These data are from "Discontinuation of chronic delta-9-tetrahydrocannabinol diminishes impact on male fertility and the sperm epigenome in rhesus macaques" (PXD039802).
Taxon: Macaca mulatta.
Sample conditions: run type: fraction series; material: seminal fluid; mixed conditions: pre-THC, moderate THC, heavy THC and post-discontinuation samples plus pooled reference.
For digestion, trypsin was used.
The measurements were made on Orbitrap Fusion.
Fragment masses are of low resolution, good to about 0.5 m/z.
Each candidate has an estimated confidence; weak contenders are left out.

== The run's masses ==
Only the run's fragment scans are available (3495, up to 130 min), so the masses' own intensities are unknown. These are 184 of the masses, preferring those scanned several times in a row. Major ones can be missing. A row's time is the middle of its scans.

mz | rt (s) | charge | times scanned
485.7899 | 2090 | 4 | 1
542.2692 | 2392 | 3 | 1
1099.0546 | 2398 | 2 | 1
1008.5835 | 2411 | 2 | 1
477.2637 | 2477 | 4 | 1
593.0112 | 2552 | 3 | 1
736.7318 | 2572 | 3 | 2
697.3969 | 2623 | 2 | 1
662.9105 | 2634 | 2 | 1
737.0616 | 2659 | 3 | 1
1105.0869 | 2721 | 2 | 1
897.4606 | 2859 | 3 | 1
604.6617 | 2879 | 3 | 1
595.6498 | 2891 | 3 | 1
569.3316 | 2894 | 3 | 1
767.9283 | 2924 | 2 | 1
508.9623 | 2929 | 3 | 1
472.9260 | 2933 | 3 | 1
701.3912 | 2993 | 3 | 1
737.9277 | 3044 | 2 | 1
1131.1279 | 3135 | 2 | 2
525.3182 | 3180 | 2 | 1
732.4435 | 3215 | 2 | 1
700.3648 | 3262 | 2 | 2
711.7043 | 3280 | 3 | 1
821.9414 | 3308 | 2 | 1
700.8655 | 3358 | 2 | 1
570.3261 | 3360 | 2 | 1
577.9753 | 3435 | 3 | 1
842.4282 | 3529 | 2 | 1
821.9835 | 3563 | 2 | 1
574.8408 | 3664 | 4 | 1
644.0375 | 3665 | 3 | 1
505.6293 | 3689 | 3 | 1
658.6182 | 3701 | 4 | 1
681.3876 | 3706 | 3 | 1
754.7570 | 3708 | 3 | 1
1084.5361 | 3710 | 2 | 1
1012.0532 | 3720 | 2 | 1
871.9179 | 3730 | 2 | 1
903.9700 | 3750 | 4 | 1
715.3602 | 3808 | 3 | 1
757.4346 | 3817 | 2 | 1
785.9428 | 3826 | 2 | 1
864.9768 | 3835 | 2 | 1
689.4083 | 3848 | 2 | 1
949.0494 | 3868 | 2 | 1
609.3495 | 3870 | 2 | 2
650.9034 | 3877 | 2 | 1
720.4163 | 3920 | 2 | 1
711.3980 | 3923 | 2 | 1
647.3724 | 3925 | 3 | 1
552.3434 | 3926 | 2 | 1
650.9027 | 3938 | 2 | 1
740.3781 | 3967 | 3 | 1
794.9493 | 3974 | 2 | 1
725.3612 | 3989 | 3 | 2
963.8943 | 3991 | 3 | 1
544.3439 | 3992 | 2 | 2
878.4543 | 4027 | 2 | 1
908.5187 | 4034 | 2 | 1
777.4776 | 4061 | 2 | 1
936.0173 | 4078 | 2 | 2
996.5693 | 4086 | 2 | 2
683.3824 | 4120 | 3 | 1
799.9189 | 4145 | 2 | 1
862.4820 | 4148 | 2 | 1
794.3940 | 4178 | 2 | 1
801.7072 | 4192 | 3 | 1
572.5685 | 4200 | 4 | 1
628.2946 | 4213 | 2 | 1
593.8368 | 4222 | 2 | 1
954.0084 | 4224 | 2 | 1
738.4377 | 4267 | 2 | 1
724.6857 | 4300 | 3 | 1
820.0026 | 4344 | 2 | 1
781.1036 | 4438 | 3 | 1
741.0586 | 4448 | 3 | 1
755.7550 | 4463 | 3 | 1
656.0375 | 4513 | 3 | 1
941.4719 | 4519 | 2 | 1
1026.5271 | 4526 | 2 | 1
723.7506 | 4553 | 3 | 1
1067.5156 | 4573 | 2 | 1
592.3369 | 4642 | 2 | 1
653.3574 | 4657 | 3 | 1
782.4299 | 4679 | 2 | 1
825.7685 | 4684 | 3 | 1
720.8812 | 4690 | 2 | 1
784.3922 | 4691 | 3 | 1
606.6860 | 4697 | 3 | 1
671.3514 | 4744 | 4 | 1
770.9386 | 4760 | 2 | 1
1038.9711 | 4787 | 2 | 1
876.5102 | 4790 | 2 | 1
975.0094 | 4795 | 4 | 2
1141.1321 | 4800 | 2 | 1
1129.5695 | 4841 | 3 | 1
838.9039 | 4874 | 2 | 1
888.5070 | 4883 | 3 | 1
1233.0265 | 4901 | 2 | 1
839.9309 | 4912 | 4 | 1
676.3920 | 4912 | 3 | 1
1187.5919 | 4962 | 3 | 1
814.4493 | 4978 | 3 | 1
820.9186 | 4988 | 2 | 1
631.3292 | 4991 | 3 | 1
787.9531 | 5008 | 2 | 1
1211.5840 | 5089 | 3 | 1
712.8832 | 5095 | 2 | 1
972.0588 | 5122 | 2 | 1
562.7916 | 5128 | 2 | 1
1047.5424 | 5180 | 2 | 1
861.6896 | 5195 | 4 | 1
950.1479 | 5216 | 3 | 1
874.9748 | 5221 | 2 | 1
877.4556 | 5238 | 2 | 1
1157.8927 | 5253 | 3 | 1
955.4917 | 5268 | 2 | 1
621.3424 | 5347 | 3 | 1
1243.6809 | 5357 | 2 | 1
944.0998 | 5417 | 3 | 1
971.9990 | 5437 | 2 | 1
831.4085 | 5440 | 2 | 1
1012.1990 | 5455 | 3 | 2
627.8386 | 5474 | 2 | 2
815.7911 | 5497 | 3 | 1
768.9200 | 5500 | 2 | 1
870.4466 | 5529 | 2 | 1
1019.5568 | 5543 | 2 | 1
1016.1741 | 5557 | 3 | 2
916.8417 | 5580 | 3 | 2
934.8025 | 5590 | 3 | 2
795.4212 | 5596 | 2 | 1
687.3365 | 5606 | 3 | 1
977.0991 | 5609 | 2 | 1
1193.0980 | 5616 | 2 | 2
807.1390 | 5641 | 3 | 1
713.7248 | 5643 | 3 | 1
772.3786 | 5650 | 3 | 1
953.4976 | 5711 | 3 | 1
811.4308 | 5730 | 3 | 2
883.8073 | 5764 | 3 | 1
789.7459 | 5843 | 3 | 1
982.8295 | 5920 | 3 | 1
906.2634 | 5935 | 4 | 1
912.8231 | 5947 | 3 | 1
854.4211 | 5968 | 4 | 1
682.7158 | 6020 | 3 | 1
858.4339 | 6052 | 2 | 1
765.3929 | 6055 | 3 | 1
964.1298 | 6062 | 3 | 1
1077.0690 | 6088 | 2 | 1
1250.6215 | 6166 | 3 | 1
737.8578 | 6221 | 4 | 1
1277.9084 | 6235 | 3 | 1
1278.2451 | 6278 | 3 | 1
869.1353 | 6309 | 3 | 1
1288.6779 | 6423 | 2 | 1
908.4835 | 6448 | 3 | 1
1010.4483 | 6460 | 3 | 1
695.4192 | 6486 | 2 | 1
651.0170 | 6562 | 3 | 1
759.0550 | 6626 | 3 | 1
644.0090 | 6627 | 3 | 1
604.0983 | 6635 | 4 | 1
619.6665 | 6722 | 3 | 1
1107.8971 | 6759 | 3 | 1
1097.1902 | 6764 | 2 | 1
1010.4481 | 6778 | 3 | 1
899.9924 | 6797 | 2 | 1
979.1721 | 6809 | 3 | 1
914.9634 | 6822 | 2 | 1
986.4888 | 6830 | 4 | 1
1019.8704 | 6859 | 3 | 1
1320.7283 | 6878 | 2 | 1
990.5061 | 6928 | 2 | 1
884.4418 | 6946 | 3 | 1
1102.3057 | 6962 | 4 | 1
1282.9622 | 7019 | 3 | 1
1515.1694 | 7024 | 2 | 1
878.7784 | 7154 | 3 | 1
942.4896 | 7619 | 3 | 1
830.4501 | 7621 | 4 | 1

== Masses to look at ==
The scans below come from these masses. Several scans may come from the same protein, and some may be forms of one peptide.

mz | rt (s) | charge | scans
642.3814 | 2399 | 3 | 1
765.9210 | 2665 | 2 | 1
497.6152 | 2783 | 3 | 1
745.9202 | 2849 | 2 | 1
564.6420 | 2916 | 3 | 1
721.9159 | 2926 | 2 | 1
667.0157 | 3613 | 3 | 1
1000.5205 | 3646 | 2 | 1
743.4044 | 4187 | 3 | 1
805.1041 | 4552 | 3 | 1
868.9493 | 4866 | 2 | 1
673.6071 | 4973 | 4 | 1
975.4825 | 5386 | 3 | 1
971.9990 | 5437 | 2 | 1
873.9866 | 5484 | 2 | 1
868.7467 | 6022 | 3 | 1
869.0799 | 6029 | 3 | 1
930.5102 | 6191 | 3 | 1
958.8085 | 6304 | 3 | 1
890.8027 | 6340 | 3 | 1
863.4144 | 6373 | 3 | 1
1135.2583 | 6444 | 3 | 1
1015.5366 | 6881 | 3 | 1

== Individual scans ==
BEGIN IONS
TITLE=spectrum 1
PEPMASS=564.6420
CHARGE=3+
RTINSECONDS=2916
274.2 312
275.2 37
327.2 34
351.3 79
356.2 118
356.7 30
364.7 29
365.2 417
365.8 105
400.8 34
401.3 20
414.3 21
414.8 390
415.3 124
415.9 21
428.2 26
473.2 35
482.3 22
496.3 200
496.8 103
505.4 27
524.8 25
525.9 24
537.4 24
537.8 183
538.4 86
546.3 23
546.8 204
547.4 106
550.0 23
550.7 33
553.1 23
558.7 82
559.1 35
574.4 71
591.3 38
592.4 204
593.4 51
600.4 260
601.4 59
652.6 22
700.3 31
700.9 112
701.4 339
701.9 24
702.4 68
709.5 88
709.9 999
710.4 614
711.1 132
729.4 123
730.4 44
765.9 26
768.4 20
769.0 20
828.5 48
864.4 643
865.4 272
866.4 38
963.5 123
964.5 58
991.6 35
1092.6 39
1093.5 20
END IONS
Top hit: [TMTpro]-SLSHVYTPNDVR
How sure: near certain, 99%
Other contenders: none found
From: Beta-hexosaminidase (HEXB, A0A5F7ZGX4)
Identified fragments: y2 274.2 | y6++ 351.3 | b4++ 365.2 | b5++ 414.8 | y8++ 482.3 | b6++ 496.3 | b2 505.4 | b7-H2O++ 537.8 | b7++ 546.8 | precursor-H2O+++ 558.7 | b3-H2O 574.4 | b3 592.4 | b3 13C 593.4 | y5 600.4 | y5 13C 601.4 | b9++ 652.6 | b10-H2O++ 700.9 | y6 701.4 | b10++ 709.9 | b4 729.4 | b4 13C 730.4 | b5 828.5 | y7 864.4 | y7 13C 865.4 | y8 963.5 | y8 13C 964.5 | b6 991.6 | b7 1092.6 | b7 13C 1093.5

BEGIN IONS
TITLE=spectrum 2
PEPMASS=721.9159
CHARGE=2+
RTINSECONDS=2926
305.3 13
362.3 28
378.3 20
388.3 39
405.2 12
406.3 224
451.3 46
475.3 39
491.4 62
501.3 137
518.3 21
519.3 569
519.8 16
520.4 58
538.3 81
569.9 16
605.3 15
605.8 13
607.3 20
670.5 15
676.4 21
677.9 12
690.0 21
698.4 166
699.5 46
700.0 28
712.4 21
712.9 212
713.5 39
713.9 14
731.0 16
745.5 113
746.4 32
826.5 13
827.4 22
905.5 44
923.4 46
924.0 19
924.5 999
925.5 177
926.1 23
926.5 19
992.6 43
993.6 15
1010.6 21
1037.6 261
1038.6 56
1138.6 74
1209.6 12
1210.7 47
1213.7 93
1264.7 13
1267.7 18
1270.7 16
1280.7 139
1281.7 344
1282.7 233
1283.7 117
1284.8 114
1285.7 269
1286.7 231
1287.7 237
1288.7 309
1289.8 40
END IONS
Top hit: [TMTpro]-TLPEC[Carbamidomethyl]SK[TMTpro]
How sure: near certain, 99%
Other contenders: none found
From: Afamin (AFM, A0A5F7ZHW4)
Identified fragments: a1 378.3 | b1 406.3 | y1 451.3 | a2 491.4 | b2-H2O 501.3 | b2 519.3 | y2 538.3 | y3 698.4 | y3 13C 699.5 | precursor-H2O++ 712.9 | b4 745.5 | b4 13C 746.4 | y4 827.4 | b5 905.5 | y5 924.5 | y5 13C 925.5 | b6 992.6 | b6 13C 993.6 | y6 1037.6 | y6 13C 1038.6

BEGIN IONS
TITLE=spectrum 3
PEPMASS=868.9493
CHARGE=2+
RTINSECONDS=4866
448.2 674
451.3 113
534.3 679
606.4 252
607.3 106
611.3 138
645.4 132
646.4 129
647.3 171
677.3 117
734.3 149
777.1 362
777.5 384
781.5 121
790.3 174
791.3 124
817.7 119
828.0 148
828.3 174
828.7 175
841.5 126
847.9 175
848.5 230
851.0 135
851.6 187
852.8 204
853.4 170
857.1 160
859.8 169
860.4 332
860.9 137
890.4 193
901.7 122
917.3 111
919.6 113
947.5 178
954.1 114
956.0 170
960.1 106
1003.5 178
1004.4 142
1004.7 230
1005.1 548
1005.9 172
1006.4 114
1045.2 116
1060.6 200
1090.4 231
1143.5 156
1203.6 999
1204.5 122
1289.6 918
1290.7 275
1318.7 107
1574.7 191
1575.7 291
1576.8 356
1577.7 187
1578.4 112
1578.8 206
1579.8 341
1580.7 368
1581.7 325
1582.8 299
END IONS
Top hit: [TMTpro]-NDLSGGVLNDWSR
How sure: near certain, 99%
Other contenders: none found
From: Ectodysplasin-A (EDA, F7EZD2)
Identified fragments: y3 448.2 | b2 534.3 | b3 647.3 | y5 677.3 | b4 734.3 | y6 790.3 | b6 848.5 | precursor-H2O++ 860.4 | b7 947.5 | y9 1003.5 | y9 13C 1004.4 | b8 1060.6 | y10 1090.4 | y11 1203.6 | y11 13C 1204.5 | b10 1289.6 | b10 13C 1290.7 | y12 1318.7

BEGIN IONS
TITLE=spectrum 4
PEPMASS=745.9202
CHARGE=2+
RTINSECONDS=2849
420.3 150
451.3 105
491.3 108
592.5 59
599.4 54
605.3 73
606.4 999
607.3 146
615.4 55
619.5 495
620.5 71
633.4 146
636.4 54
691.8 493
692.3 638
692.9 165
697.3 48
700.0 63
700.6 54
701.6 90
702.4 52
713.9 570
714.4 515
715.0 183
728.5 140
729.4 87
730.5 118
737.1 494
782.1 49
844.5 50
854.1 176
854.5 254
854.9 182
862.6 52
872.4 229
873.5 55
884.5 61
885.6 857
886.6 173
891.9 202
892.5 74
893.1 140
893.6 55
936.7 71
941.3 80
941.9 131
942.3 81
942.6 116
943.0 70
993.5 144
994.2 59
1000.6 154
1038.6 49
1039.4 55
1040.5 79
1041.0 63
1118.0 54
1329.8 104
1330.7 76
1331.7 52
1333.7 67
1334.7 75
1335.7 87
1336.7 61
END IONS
Top hit: [TMTpro]-WDHEPAK[TMTpro]
How sure: likely, 80%
Other contenders: none found
From: Beta-hexosaminidase (HEXB, A0A5F7ZGX4), if the peptide is right
Identified fragments: y1 451.3 | b1 491.3 | b2 606.4 | b2 13C 607.3 | y3 619.5 | y3 13C 620.5 | y4-H2O 730.5 | precursor-H2O++ 737.1 | a4 844.5 | b4-H2O 854.5 | b4 872.4 | b4 13C 873.5 | y5 885.6 | y5 13C 886.6 | y6 1000.6 | b6 1040.5

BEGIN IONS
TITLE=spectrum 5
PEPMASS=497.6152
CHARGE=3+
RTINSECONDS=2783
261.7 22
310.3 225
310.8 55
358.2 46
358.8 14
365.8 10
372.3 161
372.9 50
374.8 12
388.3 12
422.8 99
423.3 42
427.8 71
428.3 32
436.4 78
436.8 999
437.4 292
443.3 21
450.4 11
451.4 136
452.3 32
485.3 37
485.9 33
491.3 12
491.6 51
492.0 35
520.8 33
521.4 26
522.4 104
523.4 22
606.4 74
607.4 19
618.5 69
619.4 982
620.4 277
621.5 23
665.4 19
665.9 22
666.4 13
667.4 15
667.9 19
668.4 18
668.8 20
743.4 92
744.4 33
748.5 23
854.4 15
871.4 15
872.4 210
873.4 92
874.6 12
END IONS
Top hit: [TMTpro]-WDHEPAK[TMTpro]
How sure: near certain, 99%
Other contenders: none found
From: Beta-hexosaminidase (HEXB, A0A5F7ZGX4)
Identified fragments: y2++ 261.7 | y3++ 310.3 | b3++ 372.3 | b4++ 436.8 | y5++ 443.3 | y1 451.4 | y1 13C 452.3 | b5++ 485.3 | b6++ 520.8 | y2 522.4 | y2 13C 523.4 | b2 606.4 | b2 13C 607.4 | y3 619.4 | y3 13C 620.4 | b3 743.4 | b3 13C 744.4 | y4 748.5 | b4 872.4 | b4 13C 873.4

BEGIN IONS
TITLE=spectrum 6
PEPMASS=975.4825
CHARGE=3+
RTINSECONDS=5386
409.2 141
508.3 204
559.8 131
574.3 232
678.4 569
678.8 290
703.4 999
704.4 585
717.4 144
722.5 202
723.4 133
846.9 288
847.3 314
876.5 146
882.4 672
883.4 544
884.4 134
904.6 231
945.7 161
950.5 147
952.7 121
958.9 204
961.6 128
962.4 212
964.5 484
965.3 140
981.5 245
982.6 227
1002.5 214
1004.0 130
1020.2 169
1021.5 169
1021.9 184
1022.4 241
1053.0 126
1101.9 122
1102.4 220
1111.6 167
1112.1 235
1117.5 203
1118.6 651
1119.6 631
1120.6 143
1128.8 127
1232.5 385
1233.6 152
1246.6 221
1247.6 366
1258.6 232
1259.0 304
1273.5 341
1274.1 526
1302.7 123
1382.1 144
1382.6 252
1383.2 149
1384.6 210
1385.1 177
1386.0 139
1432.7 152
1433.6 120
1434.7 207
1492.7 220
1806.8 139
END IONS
Top hit: [TMTpro]-LGVEPSDDDC[Carbamidomethyl]VSVQ[Deamidated]HVC[Carbamidomethyl]TIVSFR
How sure: very likely, 95%
Other contenders: none found
From: hexokinase (EGK_19775, G7N2A3)
Identified fragments: y3 409.2 | y4 508.3 | y9++ or b8++ 559.8 | b3 574.3 | b4 703.4 | b4 13C 704.4 | y12++ 717.4 | y6 722.5 | y14++ 847.3 | y7 882.4 | y15++ 904.6 | y16++ 962.4 | y8-NH3 964.5 | y8-NH3 13C 965.3 | y8 981.5 | b7 1002.5 | b16++ 1022.4 | b17++ 1101.9 | y19++ 1111.6 | b8 1117.5 | y9 1118.6 | b9 1232.5 | b9 13C 1233.6 | y10 1247.6 | b20++ 1259.0 | b14 1806.8

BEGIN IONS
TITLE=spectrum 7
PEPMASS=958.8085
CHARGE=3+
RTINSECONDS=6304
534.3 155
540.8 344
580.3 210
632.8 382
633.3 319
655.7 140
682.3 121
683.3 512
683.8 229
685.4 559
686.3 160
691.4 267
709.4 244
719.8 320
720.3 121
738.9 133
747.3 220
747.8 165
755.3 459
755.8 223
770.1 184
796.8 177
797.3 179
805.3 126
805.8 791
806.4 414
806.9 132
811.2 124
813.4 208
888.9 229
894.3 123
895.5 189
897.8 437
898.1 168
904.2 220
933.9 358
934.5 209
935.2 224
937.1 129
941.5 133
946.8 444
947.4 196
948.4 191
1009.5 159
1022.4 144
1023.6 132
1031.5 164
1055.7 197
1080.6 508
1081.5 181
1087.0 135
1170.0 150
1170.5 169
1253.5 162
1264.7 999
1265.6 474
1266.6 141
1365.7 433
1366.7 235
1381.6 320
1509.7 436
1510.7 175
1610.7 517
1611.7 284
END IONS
Top hit: [TMTpro]-AGFEWNEDGAGATPSPGLQPAHLTF
How sure: very likely, 90%
Other contenders: none found
From: Serpin family F member 1 (SERPINF1, F6ZGR2)
Identified fragments: y10++ 540.8 | b3 580.3 | y12++ 632.8 | y13++ 683.3 | y6 685.4 | y6 13C 686.3 | b4-H2O 691.4 | b4 709.4 | y15++ 747.3 | b12++ 755.3 | b13-H2O++ 796.8 | b13++ 805.8 | y7 813.4 | b15-H2O++ 888.9 | b5 895.5 | b15++ 897.8 | y19++ 933.9 | b16++ 946.8 | b6 1009.5 | b18++ 1031.5 | y10 1080.6 | y10 13C 1081.5 | b21-H2O++ 1170.5 | b8 1253.5 | y12 1264.7 | y12 13C 1265.6 | y13 1365.7 | y13 13C 1366.7 | b10 1381.6 | b12 1509.7 | b12 13C 1510.7 | b13 1610.7 | b13 13C 1611.7

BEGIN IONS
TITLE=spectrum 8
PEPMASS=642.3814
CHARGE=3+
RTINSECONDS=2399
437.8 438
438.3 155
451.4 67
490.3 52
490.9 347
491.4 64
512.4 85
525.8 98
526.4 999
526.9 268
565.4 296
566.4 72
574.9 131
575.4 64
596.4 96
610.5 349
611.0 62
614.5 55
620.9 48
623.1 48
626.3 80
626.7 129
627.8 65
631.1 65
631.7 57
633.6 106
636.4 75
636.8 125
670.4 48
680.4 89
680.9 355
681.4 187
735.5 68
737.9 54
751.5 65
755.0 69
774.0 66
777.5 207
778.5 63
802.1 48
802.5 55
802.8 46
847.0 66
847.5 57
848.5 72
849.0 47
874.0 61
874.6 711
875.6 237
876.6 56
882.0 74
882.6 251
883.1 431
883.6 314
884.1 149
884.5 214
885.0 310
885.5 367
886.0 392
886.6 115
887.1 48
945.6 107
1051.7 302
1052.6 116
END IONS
Top hit: [TMTpro]-K[TMTpro]NEAPPDNK[TMTpro]
How sure: near certain, 99%
Other contenders: none found
From: Choline transporter-like protein (SLC44A4, F7EZR6)
Identified fragments: y5++ 437.8 | y1 451.4 | b3++ 490.9 | b4++ 526.4 | y2 565.4 | y2 13C 566.4 | b5++ 574.9 | y3 680.4 | b7++ 680.9 | b8++ 737.9 | y4 777.5 | y4 13C 778.5 | y5 874.6 | y5 13C 875.6 | y6 945.6 | b4 1051.7 | b4 13C 1052.6

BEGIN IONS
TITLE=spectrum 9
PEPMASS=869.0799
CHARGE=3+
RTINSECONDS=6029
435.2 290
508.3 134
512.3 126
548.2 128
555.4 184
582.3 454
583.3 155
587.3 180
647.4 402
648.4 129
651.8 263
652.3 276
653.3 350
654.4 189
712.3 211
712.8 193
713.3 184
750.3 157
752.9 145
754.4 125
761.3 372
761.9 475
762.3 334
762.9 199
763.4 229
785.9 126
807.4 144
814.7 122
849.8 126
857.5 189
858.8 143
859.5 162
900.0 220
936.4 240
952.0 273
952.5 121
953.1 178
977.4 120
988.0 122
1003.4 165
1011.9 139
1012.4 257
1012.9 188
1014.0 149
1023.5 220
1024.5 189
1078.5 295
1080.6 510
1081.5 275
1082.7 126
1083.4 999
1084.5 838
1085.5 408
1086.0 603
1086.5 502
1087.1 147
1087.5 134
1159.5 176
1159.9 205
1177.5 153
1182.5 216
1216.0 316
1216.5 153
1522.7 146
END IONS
Top hit: [TMTpro]-QDVC[Carbamidomethyl]EM[Oxidation]PN[Deamidated]ETGPC[Carbamidomethyl]LAFFIR
How sure: very likely, 90%
Other contenders: none found
From: Eppin (EPPIN, Q9BDL1)
Identified fragments: y3 435.2 | y8++ 512.3 | b2 548.2 | y4 582.3 | y4 13C 583.3 | b3 647.4 | b3 13C 648.4 | y5 653.3 | y5 13C 654.4 | b9++ 712.8 | y13-H2O++ 752.9 | b10-H2O++ 754.4 | y13++ 761.9 | b4 807.4 | y15++ 900.0 | b5 936.4 | b14++ 977.4 | b15-H2O++ 1003.4 | b15++ 1012.4 | y8 1023.5 | y9 1080.6 | y9 13C 1081.5 | b6 1083.4 | b6 13C 1084.5 | b16++ 1086.0 | b17++ 1159.5 | b18++ 1216.0 | y13 1522.7

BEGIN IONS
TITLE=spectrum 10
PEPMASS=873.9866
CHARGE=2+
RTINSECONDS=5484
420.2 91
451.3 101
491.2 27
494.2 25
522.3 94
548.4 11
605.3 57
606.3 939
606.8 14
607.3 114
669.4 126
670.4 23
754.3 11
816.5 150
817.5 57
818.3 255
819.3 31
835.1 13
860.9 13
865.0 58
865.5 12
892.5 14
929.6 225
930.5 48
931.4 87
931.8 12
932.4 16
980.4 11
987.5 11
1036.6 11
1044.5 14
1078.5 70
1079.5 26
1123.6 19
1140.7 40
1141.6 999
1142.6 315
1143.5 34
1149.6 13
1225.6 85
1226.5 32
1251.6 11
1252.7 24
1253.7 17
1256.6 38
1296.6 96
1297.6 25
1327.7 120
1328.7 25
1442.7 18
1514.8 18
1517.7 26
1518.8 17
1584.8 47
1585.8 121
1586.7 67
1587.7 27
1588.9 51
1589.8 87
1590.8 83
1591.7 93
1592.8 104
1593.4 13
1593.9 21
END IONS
Top hit: [TMTpro]-DADPDIFFAK[TMTpro]
How sure: near certain, 99%
Other contenders: none found
From: Afamin (AFM, A0A5F7ZHW4)
Identified fragments: b1 420.2 | y1 451.3 | b2 491.2 | y2 522.3 | b3 606.3 | y3 669.4 | y3 13C 670.4 | y4 816.5 | y4 13C 817.5 | b5 818.3 | b5 13C 819.3 | precursor-H2O++ 865.0 | y5 929.6 | y5 13C 930.5 | b6 931.4 | b7 1078.5 | b7 13C 1079.5 | y7-H2O 1123.6 | y7 1141.6 | y7 13C 1142.6 | b8 1225.6 | b8 13C 1226.5 | y8 1256.6 | b9 1296.6 | b9 13C 1297.6 | y9 1327.7 | y9 13C 1328.7

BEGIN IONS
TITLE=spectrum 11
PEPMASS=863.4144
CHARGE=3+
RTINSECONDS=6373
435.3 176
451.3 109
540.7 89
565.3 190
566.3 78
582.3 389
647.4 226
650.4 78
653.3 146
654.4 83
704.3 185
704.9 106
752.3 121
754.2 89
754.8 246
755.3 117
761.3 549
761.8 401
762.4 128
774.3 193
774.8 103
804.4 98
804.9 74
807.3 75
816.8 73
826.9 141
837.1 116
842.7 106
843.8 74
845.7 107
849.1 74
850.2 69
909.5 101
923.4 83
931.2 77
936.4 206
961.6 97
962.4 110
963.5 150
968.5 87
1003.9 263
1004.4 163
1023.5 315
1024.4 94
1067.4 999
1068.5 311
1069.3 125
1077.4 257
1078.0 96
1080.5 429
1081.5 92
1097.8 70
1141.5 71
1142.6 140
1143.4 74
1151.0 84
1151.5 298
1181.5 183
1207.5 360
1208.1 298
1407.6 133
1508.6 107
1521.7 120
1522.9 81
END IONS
Relative to scan 9, this peptide measures about 17.00 Da lighter. Recurring here: that scan's b3, b4, b5, y3, y4, y5, y8 and y9. Shifted by that mass, divided by the ion's charge: that scan's b14++ to 968.5, b15++ to 1003.9, b16++ to 1077.4, b18++ to 1207.5.
Top hit: [TMTpro]-QDVC[Carbamidomethyl]EMPNETGPC[Carbamidomethyl]LAFFIR
How sure: near certain, 99%
Other contenders: none found
From: Eppin (EPPIN, Q9BDL1)
Identified fragments: y3 435.3 | y9++ 540.7 | y4-NH3 565.3 | y4-NH3 13C 566.3 | y4 582.3 | b3 647.4 | y5 653.3 | y13-H2O++ 752.3 | b10++ 754.8 | y13++ 761.3 | b11-H2O++ 774.3 | b4 807.3 | y14++ 826.9 | y7-NH3 909.5 | b5 936.4 | y16-H2O++ 962.4 | b14++ 968.5 | b15++ 1003.9 | y8 1023.5 | y8 13C 1024.4 | b6 1067.4 | b6 13C 1068.5 | b16++ 1077.4 | y9 1080.5 | y9 13C 1081.5 | b17++ 1151.5 | y10 1181.5 | b18++ 1207.5 | b9 1407.6 | b10 1508.6 | y13 1521.7 | y13 13C 1522.9

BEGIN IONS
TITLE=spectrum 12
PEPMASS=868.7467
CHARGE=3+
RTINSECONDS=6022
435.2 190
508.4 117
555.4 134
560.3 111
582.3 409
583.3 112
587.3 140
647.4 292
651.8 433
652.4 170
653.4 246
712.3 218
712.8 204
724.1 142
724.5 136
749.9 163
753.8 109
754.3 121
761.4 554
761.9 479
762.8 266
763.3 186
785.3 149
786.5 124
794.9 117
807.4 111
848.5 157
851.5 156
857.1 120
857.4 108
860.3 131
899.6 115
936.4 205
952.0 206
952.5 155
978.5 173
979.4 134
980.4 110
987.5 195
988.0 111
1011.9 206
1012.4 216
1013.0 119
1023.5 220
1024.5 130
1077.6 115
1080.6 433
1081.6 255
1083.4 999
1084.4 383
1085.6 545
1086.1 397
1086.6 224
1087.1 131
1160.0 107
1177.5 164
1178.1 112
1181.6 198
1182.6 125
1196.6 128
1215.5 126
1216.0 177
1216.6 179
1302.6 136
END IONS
Compared with scan 9, this peptide measures about 1.00 Da lighter. The peaks in common include that scan's b16++, b18++, y3, y4, y5, y8, y9 and y15++.
Top hit: [TMTpro]-QDVC[Carbamidomethyl]EM[Oxidation]PNETGPC[Carbamidomethyl]LAFFIR
How sure: near certain, 99%
Other contenders: none found
From: Eppin (EPPIN, Q9BDL1)
Identified fragments: y3 435.2 | y4 582.3 | y4 13C 583.3 | b3 647.4 | y5 653.4 | b9++ 712.3 | b10-H2O++ 753.8 | y13++ 761.4 | b10++ 763.3 | b4 807.4 | y15++ 899.6 | b5 936.4 | b15++ 1012.4 | y8 1023.5 | y8 13C 1024.5 | y9 1080.6 | y9 13C 1081.6 | b6 1083.4 | b6 13C 1084.4 | b16++ 1085.6 | y10 1181.6 | y10 13C 1182.6 | b18++ 1216.0

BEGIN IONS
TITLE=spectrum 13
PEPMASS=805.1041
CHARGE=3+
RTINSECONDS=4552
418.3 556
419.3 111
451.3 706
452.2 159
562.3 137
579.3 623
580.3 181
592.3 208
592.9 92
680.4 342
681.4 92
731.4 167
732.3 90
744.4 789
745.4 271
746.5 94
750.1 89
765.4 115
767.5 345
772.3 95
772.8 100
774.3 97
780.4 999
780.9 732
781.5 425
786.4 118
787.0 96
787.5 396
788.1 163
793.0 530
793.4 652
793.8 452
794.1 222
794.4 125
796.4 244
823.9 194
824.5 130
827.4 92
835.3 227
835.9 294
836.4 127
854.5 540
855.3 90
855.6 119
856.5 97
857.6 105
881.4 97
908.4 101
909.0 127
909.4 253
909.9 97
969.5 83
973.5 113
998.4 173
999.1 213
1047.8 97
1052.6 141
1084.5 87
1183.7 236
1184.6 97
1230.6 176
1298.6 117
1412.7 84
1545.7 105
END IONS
Top hit: [TMTpro]-LPTQPQDVDNFSSTQK[TMTpro]
How sure: near certain, 99%
Other contenders: none found
From: Afamin (AFM, A0A5F7ZHW4)
Identified fragments: b1 418.3 | b1 13C 419.3 | y1 451.3 | y1 13C 452.2 | y2-NH3 562.3 | y2 579.3 | y2 13C 580.3 | b8++ 592.3 | y3 680.4 | y3 13C 681.4 | b4 744.4 | b4 13C 745.4 | y4 767.5 | b11++ 780.4 | y11++ 787.0 | b12++ 823.9 | y12++ 835.9 | y5 854.5 | b14-H2O++ 909.0 | b6 969.5 | y15++ 998.4 | b7 1084.5 | b8 1183.7 | b8 13C 1184.6 | y8 1230.6 | b9 1298.6 | b10 1412.7

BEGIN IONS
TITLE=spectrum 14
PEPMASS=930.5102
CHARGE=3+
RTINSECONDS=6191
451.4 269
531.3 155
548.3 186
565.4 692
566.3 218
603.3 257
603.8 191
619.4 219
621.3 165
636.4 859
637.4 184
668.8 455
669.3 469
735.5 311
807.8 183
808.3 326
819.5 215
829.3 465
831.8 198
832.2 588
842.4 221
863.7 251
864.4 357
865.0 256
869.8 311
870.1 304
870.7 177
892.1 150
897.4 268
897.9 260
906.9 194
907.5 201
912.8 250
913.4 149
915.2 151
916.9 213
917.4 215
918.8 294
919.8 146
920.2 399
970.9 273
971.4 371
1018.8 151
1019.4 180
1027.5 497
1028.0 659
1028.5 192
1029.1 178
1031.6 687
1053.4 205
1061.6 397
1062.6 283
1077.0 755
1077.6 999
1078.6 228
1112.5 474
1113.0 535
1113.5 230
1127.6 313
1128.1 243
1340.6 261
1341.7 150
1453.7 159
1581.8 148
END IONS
Top hit: no peptide assigned

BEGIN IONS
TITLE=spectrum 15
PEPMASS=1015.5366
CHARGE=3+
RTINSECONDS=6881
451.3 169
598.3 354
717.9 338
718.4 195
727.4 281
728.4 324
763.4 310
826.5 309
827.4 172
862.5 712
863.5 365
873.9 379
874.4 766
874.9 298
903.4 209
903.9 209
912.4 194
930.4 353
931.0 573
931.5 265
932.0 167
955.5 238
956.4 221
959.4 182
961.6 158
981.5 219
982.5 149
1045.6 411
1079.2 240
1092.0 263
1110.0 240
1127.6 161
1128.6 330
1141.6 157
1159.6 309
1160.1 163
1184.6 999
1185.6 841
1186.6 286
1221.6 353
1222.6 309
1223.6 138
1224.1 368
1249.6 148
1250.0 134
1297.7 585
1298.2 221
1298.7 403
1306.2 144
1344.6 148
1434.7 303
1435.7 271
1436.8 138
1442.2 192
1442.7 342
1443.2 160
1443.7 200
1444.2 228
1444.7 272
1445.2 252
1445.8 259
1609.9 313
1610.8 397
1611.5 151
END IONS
Top hit: [TMTpro]-EISEVFPDQ[Deamidated]FIHLGGDEVEFK[TMTpro]
How sure: likely, 65%
Other contenders: none found
From: Beta-hexosaminidase (HEXB, A0A5F7ZGX4), if the peptide is right
Identified fragments: y1 451.3 | y2 598.3 | y10++ 717.9 | y3 727.4 | y16+++ 728.4 | b4 763.4 | y4 826.5 | y4 13C 827.4 | b5 862.5 | b5 13C 863.5 | b12++ 874.4 | y13-H2O++ 903.4 | y13++ 912.4 | b13++ 931.0 | y5 955.5 | b14++ 959.4 | a6 981.5 | b16++ 1045.6 | y16++ 1092.0 | b17++ 1110.0 | y7 1127.6 | y17++ 1141.6 | b18++ 1159.6 | y8 1184.6 | y8 13C 1185.6 | b8 1221.6 | b8 13C 1222.6 | b19++ 1224.1 | y19++ 1249.6 | y9 1297.7 | y20++ 1306.2 | y10 1434.7 | y10 13C 1435.7 | b11 1610.8

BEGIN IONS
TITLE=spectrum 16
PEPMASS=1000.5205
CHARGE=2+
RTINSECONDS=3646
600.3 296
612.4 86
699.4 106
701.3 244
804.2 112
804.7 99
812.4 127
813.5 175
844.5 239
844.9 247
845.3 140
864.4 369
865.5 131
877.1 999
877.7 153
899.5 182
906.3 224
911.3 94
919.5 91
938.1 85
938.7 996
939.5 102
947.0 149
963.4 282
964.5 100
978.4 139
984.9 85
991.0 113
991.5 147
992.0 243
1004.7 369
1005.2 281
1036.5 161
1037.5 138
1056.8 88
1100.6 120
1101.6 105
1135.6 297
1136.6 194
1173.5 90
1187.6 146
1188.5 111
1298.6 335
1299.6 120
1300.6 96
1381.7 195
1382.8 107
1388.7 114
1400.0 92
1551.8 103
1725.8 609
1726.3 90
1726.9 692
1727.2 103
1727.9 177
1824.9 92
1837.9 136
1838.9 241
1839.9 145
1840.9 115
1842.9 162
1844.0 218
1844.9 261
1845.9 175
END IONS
Top hit: [TMTpro]-GSYSLSHVYTPNDVR isolated at M+1
How sure: near certain, 99%
Other contenders: none found
From: Beta-hexosaminidase (HEXB, A0A5F7ZGX4)
Identified fragments: y5 600.3 | b3 612.4 | b4 699.4 | y6 701.3 | b5 812.4 | y7 864.4 | y7 13C 865.5 | b6 899.5 | y8 963.4 | y8 13C 964.5 | precursor-H2O++ 991.0 | b7 1036.5 | y9 1100.6 | y9 13C 1101.6 | b8 1135.6 | b8 13C 1136.6 | y10 1187.6 | y10 13C 1188.5 | b9 1298.6 | b9 13C 1299.6 | y11 1300.6 | b10-H2O 1381.7 | b10-H2O 13C 1382.8 | b13 1725.8 | b14 1824.9

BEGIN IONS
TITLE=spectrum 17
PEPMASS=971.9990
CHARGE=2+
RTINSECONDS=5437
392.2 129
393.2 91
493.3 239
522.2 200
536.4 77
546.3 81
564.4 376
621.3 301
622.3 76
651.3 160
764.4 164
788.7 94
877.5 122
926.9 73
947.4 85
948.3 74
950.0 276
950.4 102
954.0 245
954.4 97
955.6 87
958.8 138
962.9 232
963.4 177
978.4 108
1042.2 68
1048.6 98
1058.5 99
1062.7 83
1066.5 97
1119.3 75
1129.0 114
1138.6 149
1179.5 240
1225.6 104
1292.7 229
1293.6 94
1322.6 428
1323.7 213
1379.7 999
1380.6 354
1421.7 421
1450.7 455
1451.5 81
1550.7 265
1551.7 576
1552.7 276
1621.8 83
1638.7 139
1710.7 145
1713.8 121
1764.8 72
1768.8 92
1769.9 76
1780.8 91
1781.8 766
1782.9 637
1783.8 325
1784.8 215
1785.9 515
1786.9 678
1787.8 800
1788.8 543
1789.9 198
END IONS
Top hit: [TMTpro]-STAGPSC[Carbamidomethyl]TLLEEAFR
How sure: near certain, 99%
Other contenders: none found
From: Beta-hexosaminidase (HEXB, A0A5F7ZGX4)
Identified fragments: b1 392.2 | y3 393.2 | b2 493.3 | y4 522.2 | a3 536.4 | b3-H2O 546.3 | b3 564.4 | b4 621.3 | b4 13C 622.3 | y5 651.3 | y6 764.4 | y7 877.5 | b7-H2O 947.4 | precursor-H2O++ 962.9 | y8 978.4 | b8 1066.5 | y9 1138.6 | b9 1179.5 | y10 1225.6 | b10 1292.7 | b10 13C 1293.6 | y11 1322.6 | y11 13C 1323.7 | y12 1379.7 | y12 13C 1380.6 | b11 1421.7 | y13 1450.7 | b12 1550.7 | y14 1551.7 | y14 13C 1552.7 | b13 1621.8 | b14 1768.8 | b14 13C 1769.9

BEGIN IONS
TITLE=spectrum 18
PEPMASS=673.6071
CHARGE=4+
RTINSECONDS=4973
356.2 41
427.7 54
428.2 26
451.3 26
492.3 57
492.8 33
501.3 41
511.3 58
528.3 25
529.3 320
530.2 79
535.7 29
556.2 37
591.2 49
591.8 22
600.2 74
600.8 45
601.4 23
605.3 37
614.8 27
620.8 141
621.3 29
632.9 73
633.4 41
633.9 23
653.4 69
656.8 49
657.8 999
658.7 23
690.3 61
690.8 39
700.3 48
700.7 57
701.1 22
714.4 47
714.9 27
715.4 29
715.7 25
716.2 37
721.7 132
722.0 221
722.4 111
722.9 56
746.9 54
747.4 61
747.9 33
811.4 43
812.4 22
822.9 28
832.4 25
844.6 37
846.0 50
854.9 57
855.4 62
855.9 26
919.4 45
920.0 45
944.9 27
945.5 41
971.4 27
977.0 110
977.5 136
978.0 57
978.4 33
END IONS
Top hit: [TMTpro]-SHPLDESEIDK[TMTpro]YLYAM[Oxidation]R
How sure: near certain, 99%
Other contenders: none found
From: hexokinase (EGK_19775, G7N2A3)
Identified fragments: a2 501.3 | b2 529.3 | b2 13C 530.2 | y4 556.2 | b11+++ 620.8 | y15+++ 722.0 | y6 832.4 | y13++ 977.5

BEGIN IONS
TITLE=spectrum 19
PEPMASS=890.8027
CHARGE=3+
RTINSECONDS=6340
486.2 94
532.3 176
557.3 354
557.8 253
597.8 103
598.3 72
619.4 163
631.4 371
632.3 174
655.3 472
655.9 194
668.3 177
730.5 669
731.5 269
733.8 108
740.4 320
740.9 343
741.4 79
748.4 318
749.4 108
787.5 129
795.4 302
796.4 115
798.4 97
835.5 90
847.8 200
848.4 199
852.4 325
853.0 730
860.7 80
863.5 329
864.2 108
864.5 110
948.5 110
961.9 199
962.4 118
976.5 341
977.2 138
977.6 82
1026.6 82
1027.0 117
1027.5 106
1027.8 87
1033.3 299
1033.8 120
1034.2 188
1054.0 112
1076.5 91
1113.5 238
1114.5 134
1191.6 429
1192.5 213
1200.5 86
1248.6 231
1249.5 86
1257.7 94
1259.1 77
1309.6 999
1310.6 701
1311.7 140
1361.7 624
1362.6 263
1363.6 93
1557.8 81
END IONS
Top hit: [TMTpro]-NIVVGC[Carbamidomethyl]EN[Deamidated]GLPVHLDESIFRP
How sure: near certain, 98%
Other contenders: none found
From: Angiogenin (ANG, Q8WN63)
Identified fragments: y4 or b2 532.3 | y9++ 557.3 | y10-H2O++ 597.8 | y5 619.4 | b3 631.4 | b3 13C 632.3 | y11++ 655.3 | b4 730.5 | b4 13C 731.5 | y13++ 740.9 | y6 748.4 | y6 13C 749.4 | b5 787.5 | y14++ 798.4 | b13++ 847.8 | b20+++ 852.4 | y7 863.5 | b15++ or y17-H2O++ 961.9 | y8 976.5 | b16++ 1027.0 | b7 1076.5 | y9 1113.5 | y9 13C 1114.5 | b8 1191.6 | b8 13C 1192.5 | b19++ 1200.5 | b9 1248.6 | b9 13C 1249.5 | y11 1309.6 | y11 13C 1310.6 | b10 1361.7 | b10 13C 1362.6 | b12 1557.8

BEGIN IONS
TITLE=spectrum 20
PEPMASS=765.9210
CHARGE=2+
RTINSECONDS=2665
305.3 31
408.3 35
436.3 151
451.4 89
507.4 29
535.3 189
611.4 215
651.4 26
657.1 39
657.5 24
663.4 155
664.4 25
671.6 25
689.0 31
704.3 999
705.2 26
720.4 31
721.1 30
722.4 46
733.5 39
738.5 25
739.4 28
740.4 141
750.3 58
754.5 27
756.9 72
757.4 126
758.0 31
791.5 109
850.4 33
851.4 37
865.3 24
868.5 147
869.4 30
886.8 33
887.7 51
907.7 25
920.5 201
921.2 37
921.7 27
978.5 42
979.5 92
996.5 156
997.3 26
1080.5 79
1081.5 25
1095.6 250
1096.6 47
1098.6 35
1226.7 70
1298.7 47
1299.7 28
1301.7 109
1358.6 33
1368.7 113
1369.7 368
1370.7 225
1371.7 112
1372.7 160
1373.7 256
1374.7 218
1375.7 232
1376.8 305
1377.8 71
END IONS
Top hit: [TMTpro]-MVQQEC[Carbamidomethyl]K[TMTpro]
How sure: near certain, 99%
Other contenders: none found
From: Afamin (AFM, A0A5F7ZHW4)
Identified fragments: a1 408.3 | b1 436.3 | y1 451.4 | a2 507.4 | b2 535.3 | y2 611.4 | b3 663.4 | b3 13C 664.4 | y3-H2O 722.4 | y3 740.4 | precursor-H2O++ 756.9 | b4 791.5 | y4-H2O 850.4 | y4-NH3 851.4 | y4 868.5 | y4 13C 869.4 | b5 920.5 | y5-H2O 978.5 | y5-NH3 979.5 | y5 996.5 | b6 1080.5 | b6 13C 1081.5 | y6 1095.6 | y6 13C 1096.6

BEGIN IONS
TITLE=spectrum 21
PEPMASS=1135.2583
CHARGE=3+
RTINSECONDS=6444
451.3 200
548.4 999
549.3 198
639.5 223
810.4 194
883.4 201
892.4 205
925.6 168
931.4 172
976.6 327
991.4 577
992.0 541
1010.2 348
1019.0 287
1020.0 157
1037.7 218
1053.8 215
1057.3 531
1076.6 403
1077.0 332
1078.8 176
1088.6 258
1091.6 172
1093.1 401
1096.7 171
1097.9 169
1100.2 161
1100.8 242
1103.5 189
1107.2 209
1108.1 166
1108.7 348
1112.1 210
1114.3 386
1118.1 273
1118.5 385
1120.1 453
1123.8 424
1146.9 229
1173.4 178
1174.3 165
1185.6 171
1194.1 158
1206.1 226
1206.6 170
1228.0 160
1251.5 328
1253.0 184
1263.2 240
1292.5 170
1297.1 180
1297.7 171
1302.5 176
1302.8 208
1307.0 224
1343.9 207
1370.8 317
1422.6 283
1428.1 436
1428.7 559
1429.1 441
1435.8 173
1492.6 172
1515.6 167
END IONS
Top hit: [TMTpro]-DQLK[TMTpro]EVWEETDGLDPNDFDPK[TMTpro] isolated at M+1
How sure: very likely, 85%
Other contenders: [TMTpro]-DQLK[TMTpro]EVWEETDGLDPN[Deamidated]DFDPK[TMTpro] [long shot, 10%]; [TMTpro]-DQ[Deamidated]LK[TMTpro]EVWEETDGLDPNDFDPK[TMTpro] [long shot, 5%]
Deamidation and a 13C precursor both add about 1 Da.
From: Nucleobindin-2 (NUCB2, H9EMB8)
Identified fragments for the first candidate: y1 451.3 | y2 548.4 | y2 13C 549.3 | y4 810.4 | y5 925.6 | b11++ 991.4 | b13++ 1076.6 | y8 1251.5 | b17++ 1297.1 | b18++ 1370.8 | b19++ or y19++ 1428.1 | y20++ 1492.6

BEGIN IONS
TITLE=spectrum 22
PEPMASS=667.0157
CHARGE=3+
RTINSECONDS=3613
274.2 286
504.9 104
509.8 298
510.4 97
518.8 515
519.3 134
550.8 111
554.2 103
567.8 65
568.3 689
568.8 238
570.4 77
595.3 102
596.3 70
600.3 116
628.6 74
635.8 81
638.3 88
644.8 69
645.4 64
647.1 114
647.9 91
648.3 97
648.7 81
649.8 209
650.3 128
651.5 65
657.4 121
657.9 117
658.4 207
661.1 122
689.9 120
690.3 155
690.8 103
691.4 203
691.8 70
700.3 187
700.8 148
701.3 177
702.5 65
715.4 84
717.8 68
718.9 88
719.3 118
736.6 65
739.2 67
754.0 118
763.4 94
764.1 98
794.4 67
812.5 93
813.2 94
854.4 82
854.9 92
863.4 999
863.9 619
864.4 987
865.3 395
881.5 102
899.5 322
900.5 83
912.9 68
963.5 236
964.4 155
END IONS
Against scan 1, this peptide measures about 307.12 Da heavier. Shared peaks include that scan's y2, y5, y6 and y8. Shifted by that mass, divided by the ion's charge: that scan's b2 to 812.5 (b5 here), b3 to 899.5 (b6 here), b4++ to 518.8 (b7++ here), b5++ to 568.3 (b8++ here), b6++ to 649.8 (b9++ here).
Top hit: [TMTpro]-GSYSLSHVYTPNDVR
How sure: near certain, 99%
Other contenders: none found
From: Beta-hexosaminidase (HEXB, A0A5F7ZGX4)
Identified fragments: y2 274.2 | b7-H2O++ 509.8 | b7++ 518.8 | y9++ 550.8 | b8++ 568.3 | y5 600.3 | b9++ 649.8 | precursor-H2O+++ 661.1 | b10-H2O++ 691.4 | b10++ 700.3 | y6 701.3 | y6 13C 702.5 | b5-H2O 794.4 | b5 812.5 | b13-H2O++ 854.4 | b13++ 863.4 | b6-H2O 881.5 | b6 899.5 | b6 13C 900.5 | b14++ 912.9 | y8 963.5 | y8 13C 964.4

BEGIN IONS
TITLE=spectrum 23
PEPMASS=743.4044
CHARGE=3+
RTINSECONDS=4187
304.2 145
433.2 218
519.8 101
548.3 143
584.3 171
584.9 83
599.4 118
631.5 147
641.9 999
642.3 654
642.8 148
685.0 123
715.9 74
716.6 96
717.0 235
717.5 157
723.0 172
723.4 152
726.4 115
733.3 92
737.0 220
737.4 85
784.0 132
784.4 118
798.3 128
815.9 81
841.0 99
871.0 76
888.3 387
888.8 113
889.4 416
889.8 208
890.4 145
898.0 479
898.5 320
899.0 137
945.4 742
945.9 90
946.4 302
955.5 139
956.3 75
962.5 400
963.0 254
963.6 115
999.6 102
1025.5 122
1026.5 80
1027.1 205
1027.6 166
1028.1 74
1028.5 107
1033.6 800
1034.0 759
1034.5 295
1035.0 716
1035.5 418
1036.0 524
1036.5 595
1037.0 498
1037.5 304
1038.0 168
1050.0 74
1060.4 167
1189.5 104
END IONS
Top hit: [TMTpro]-K[TMTpro]TSLEDFHLDEER isolated at M+1
How sure: near certain, 99%
Other contenders: none found
From: Serpin family F member 1 (SERPINF1, F6ZGR2)
Identified fragments: y2 304.2 | y3 433.2 | b4++ 519.8 | y4 548.3 | b5++ 584.3 | b6++ 641.9 | b7++ 715.9 | b8++ 784.0 | y6 798.3 | b9++ 841.0 | b10++ 898.0 | y7 945.4 | b11++ 962.5 | b12++ 1027.1 | y8 1060.4 | y9 1189.5

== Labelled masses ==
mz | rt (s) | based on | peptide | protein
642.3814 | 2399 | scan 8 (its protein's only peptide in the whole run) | [TMTpro]-K[TMTpro]NEAPPDNK[TMTpro] | SLC44A4 (rests on one peptide)
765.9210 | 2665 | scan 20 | [TMTpro]-MVQQEC[Carbamidomethyl]K[TMTpro] | AFM
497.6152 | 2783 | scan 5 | [TMTpro]-WDHEPAK[TMTpro] | HEXB
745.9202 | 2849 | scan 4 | [TMTpro]-WDHEPAK[TMTpro] (uncertain) | HEXB, if the peptide is right
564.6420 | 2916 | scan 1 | [TMTpro]-SLSHVYTPNDVR | HEXB
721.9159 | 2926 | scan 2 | [TMTpro]-TLPEC[Carbamidomethyl]SK[TMTpro] | AFM
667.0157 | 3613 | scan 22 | [TMTpro]-GSYSLSHVYTPNDVR | HEXB
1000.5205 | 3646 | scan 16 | [TMTpro]-GSYSLSHVYTPNDVR isolated at M+1 | HEXB
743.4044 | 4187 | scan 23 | [TMTpro]-K[TMTpro]TSLEDFHLDEER isolated at M+1 | SERPINF1
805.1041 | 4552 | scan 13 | [TMTpro]-LPTQPQDVDNFSSTQK[TMTpro] | AFM
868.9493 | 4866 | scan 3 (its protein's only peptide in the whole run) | [TMTpro]-NDLSGGVLNDWSR | EDA (rests on one peptide)
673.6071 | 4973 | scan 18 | [TMTpro]-SHPLDESEIDK[TMTpro]YLYAM[Oxidation]R | hexokinase (G7N2A3)
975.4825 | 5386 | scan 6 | [TMTpro]-LGVEPSDDDC[Carbamidomethyl]VSVQ[Deamidated]HVC[Carbamidomethyl]TIVSFR | hexokinase (G7N2A3)
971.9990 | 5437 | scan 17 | [TMTpro]-STAGPSC[Carbamidomethyl]TLLEEAFR | HEXB
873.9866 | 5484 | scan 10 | [TMTpro]-DADPDIFFAK[TMTpro] | AFM
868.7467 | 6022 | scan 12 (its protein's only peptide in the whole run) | [TMTpro]-QDVC[Carbamidomethyl]EM[Oxidation]PNETGPC[Carbamidomethyl]LAFFIR | EPPIN (rests on one peptide)
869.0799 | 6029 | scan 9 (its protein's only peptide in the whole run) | [TMTpro]-QDVC[Carbamidomethyl]EM[Oxidation]PN[Deamidated]ETGPC[Carbamidomethyl]LAFFIR | EPPIN (rests on one peptide)
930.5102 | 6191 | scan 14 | not assigned | -
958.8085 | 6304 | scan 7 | [TMTpro]-AGFEWNEDGAGATPSPGLQPAHLTF | SERPINF1
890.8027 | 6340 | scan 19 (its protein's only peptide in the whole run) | [TMTpro]-NIVVGC[Carbamidomethyl]EN[Deamidated]GLPVHLDESIFRP | ANG (rests on one peptide)
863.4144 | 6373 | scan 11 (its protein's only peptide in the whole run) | [TMTpro]-QDVC[Carbamidomethyl]EMPNETGPC[Carbamidomethyl]LAFFIR | EPPIN (rests on one peptide)
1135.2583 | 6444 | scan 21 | [TMTpro]-DQLK[TMTpro]EVWEETDGLDPNDFDPK[TMTpro] isolated at M+1 | NUCB2
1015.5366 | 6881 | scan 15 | [TMTpro]-EISEVFPDQ[Deamidated]FIHLGGDEVEFK[TMTpro] (uncertain) | HEXB, if the peptide is right

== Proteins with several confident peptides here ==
- Scans 1, 5, 16, 17 and 22: 4 peptides of Beta-hexosaminidase (HEXB, A0A5F7ZGX4). These scans cover residues 85-99, 111-117 and 259-273 of its 557 residues. Scans 4 and 15 may belong here too.
- Scans 2, 10, 13 and 20: 4 peptides of Afamin (AFM, A0A5F7ZHW4). These scans cover residues 22-37, 82-88, 344-353 and 411-417 of its 607 residues.
- Scans 6 and 18: 2 peptides of hexokinase (EGK_19775, G7N2A3). These scans cover residues 49-65 and 394-416 of its 952 residues.
- Scans 7 and 23: 2 peptides of Serpin family F member 1 (SERPINF1, F6ZGR2). These scans cover residues 225-237 and 360-384 of its 418 residues.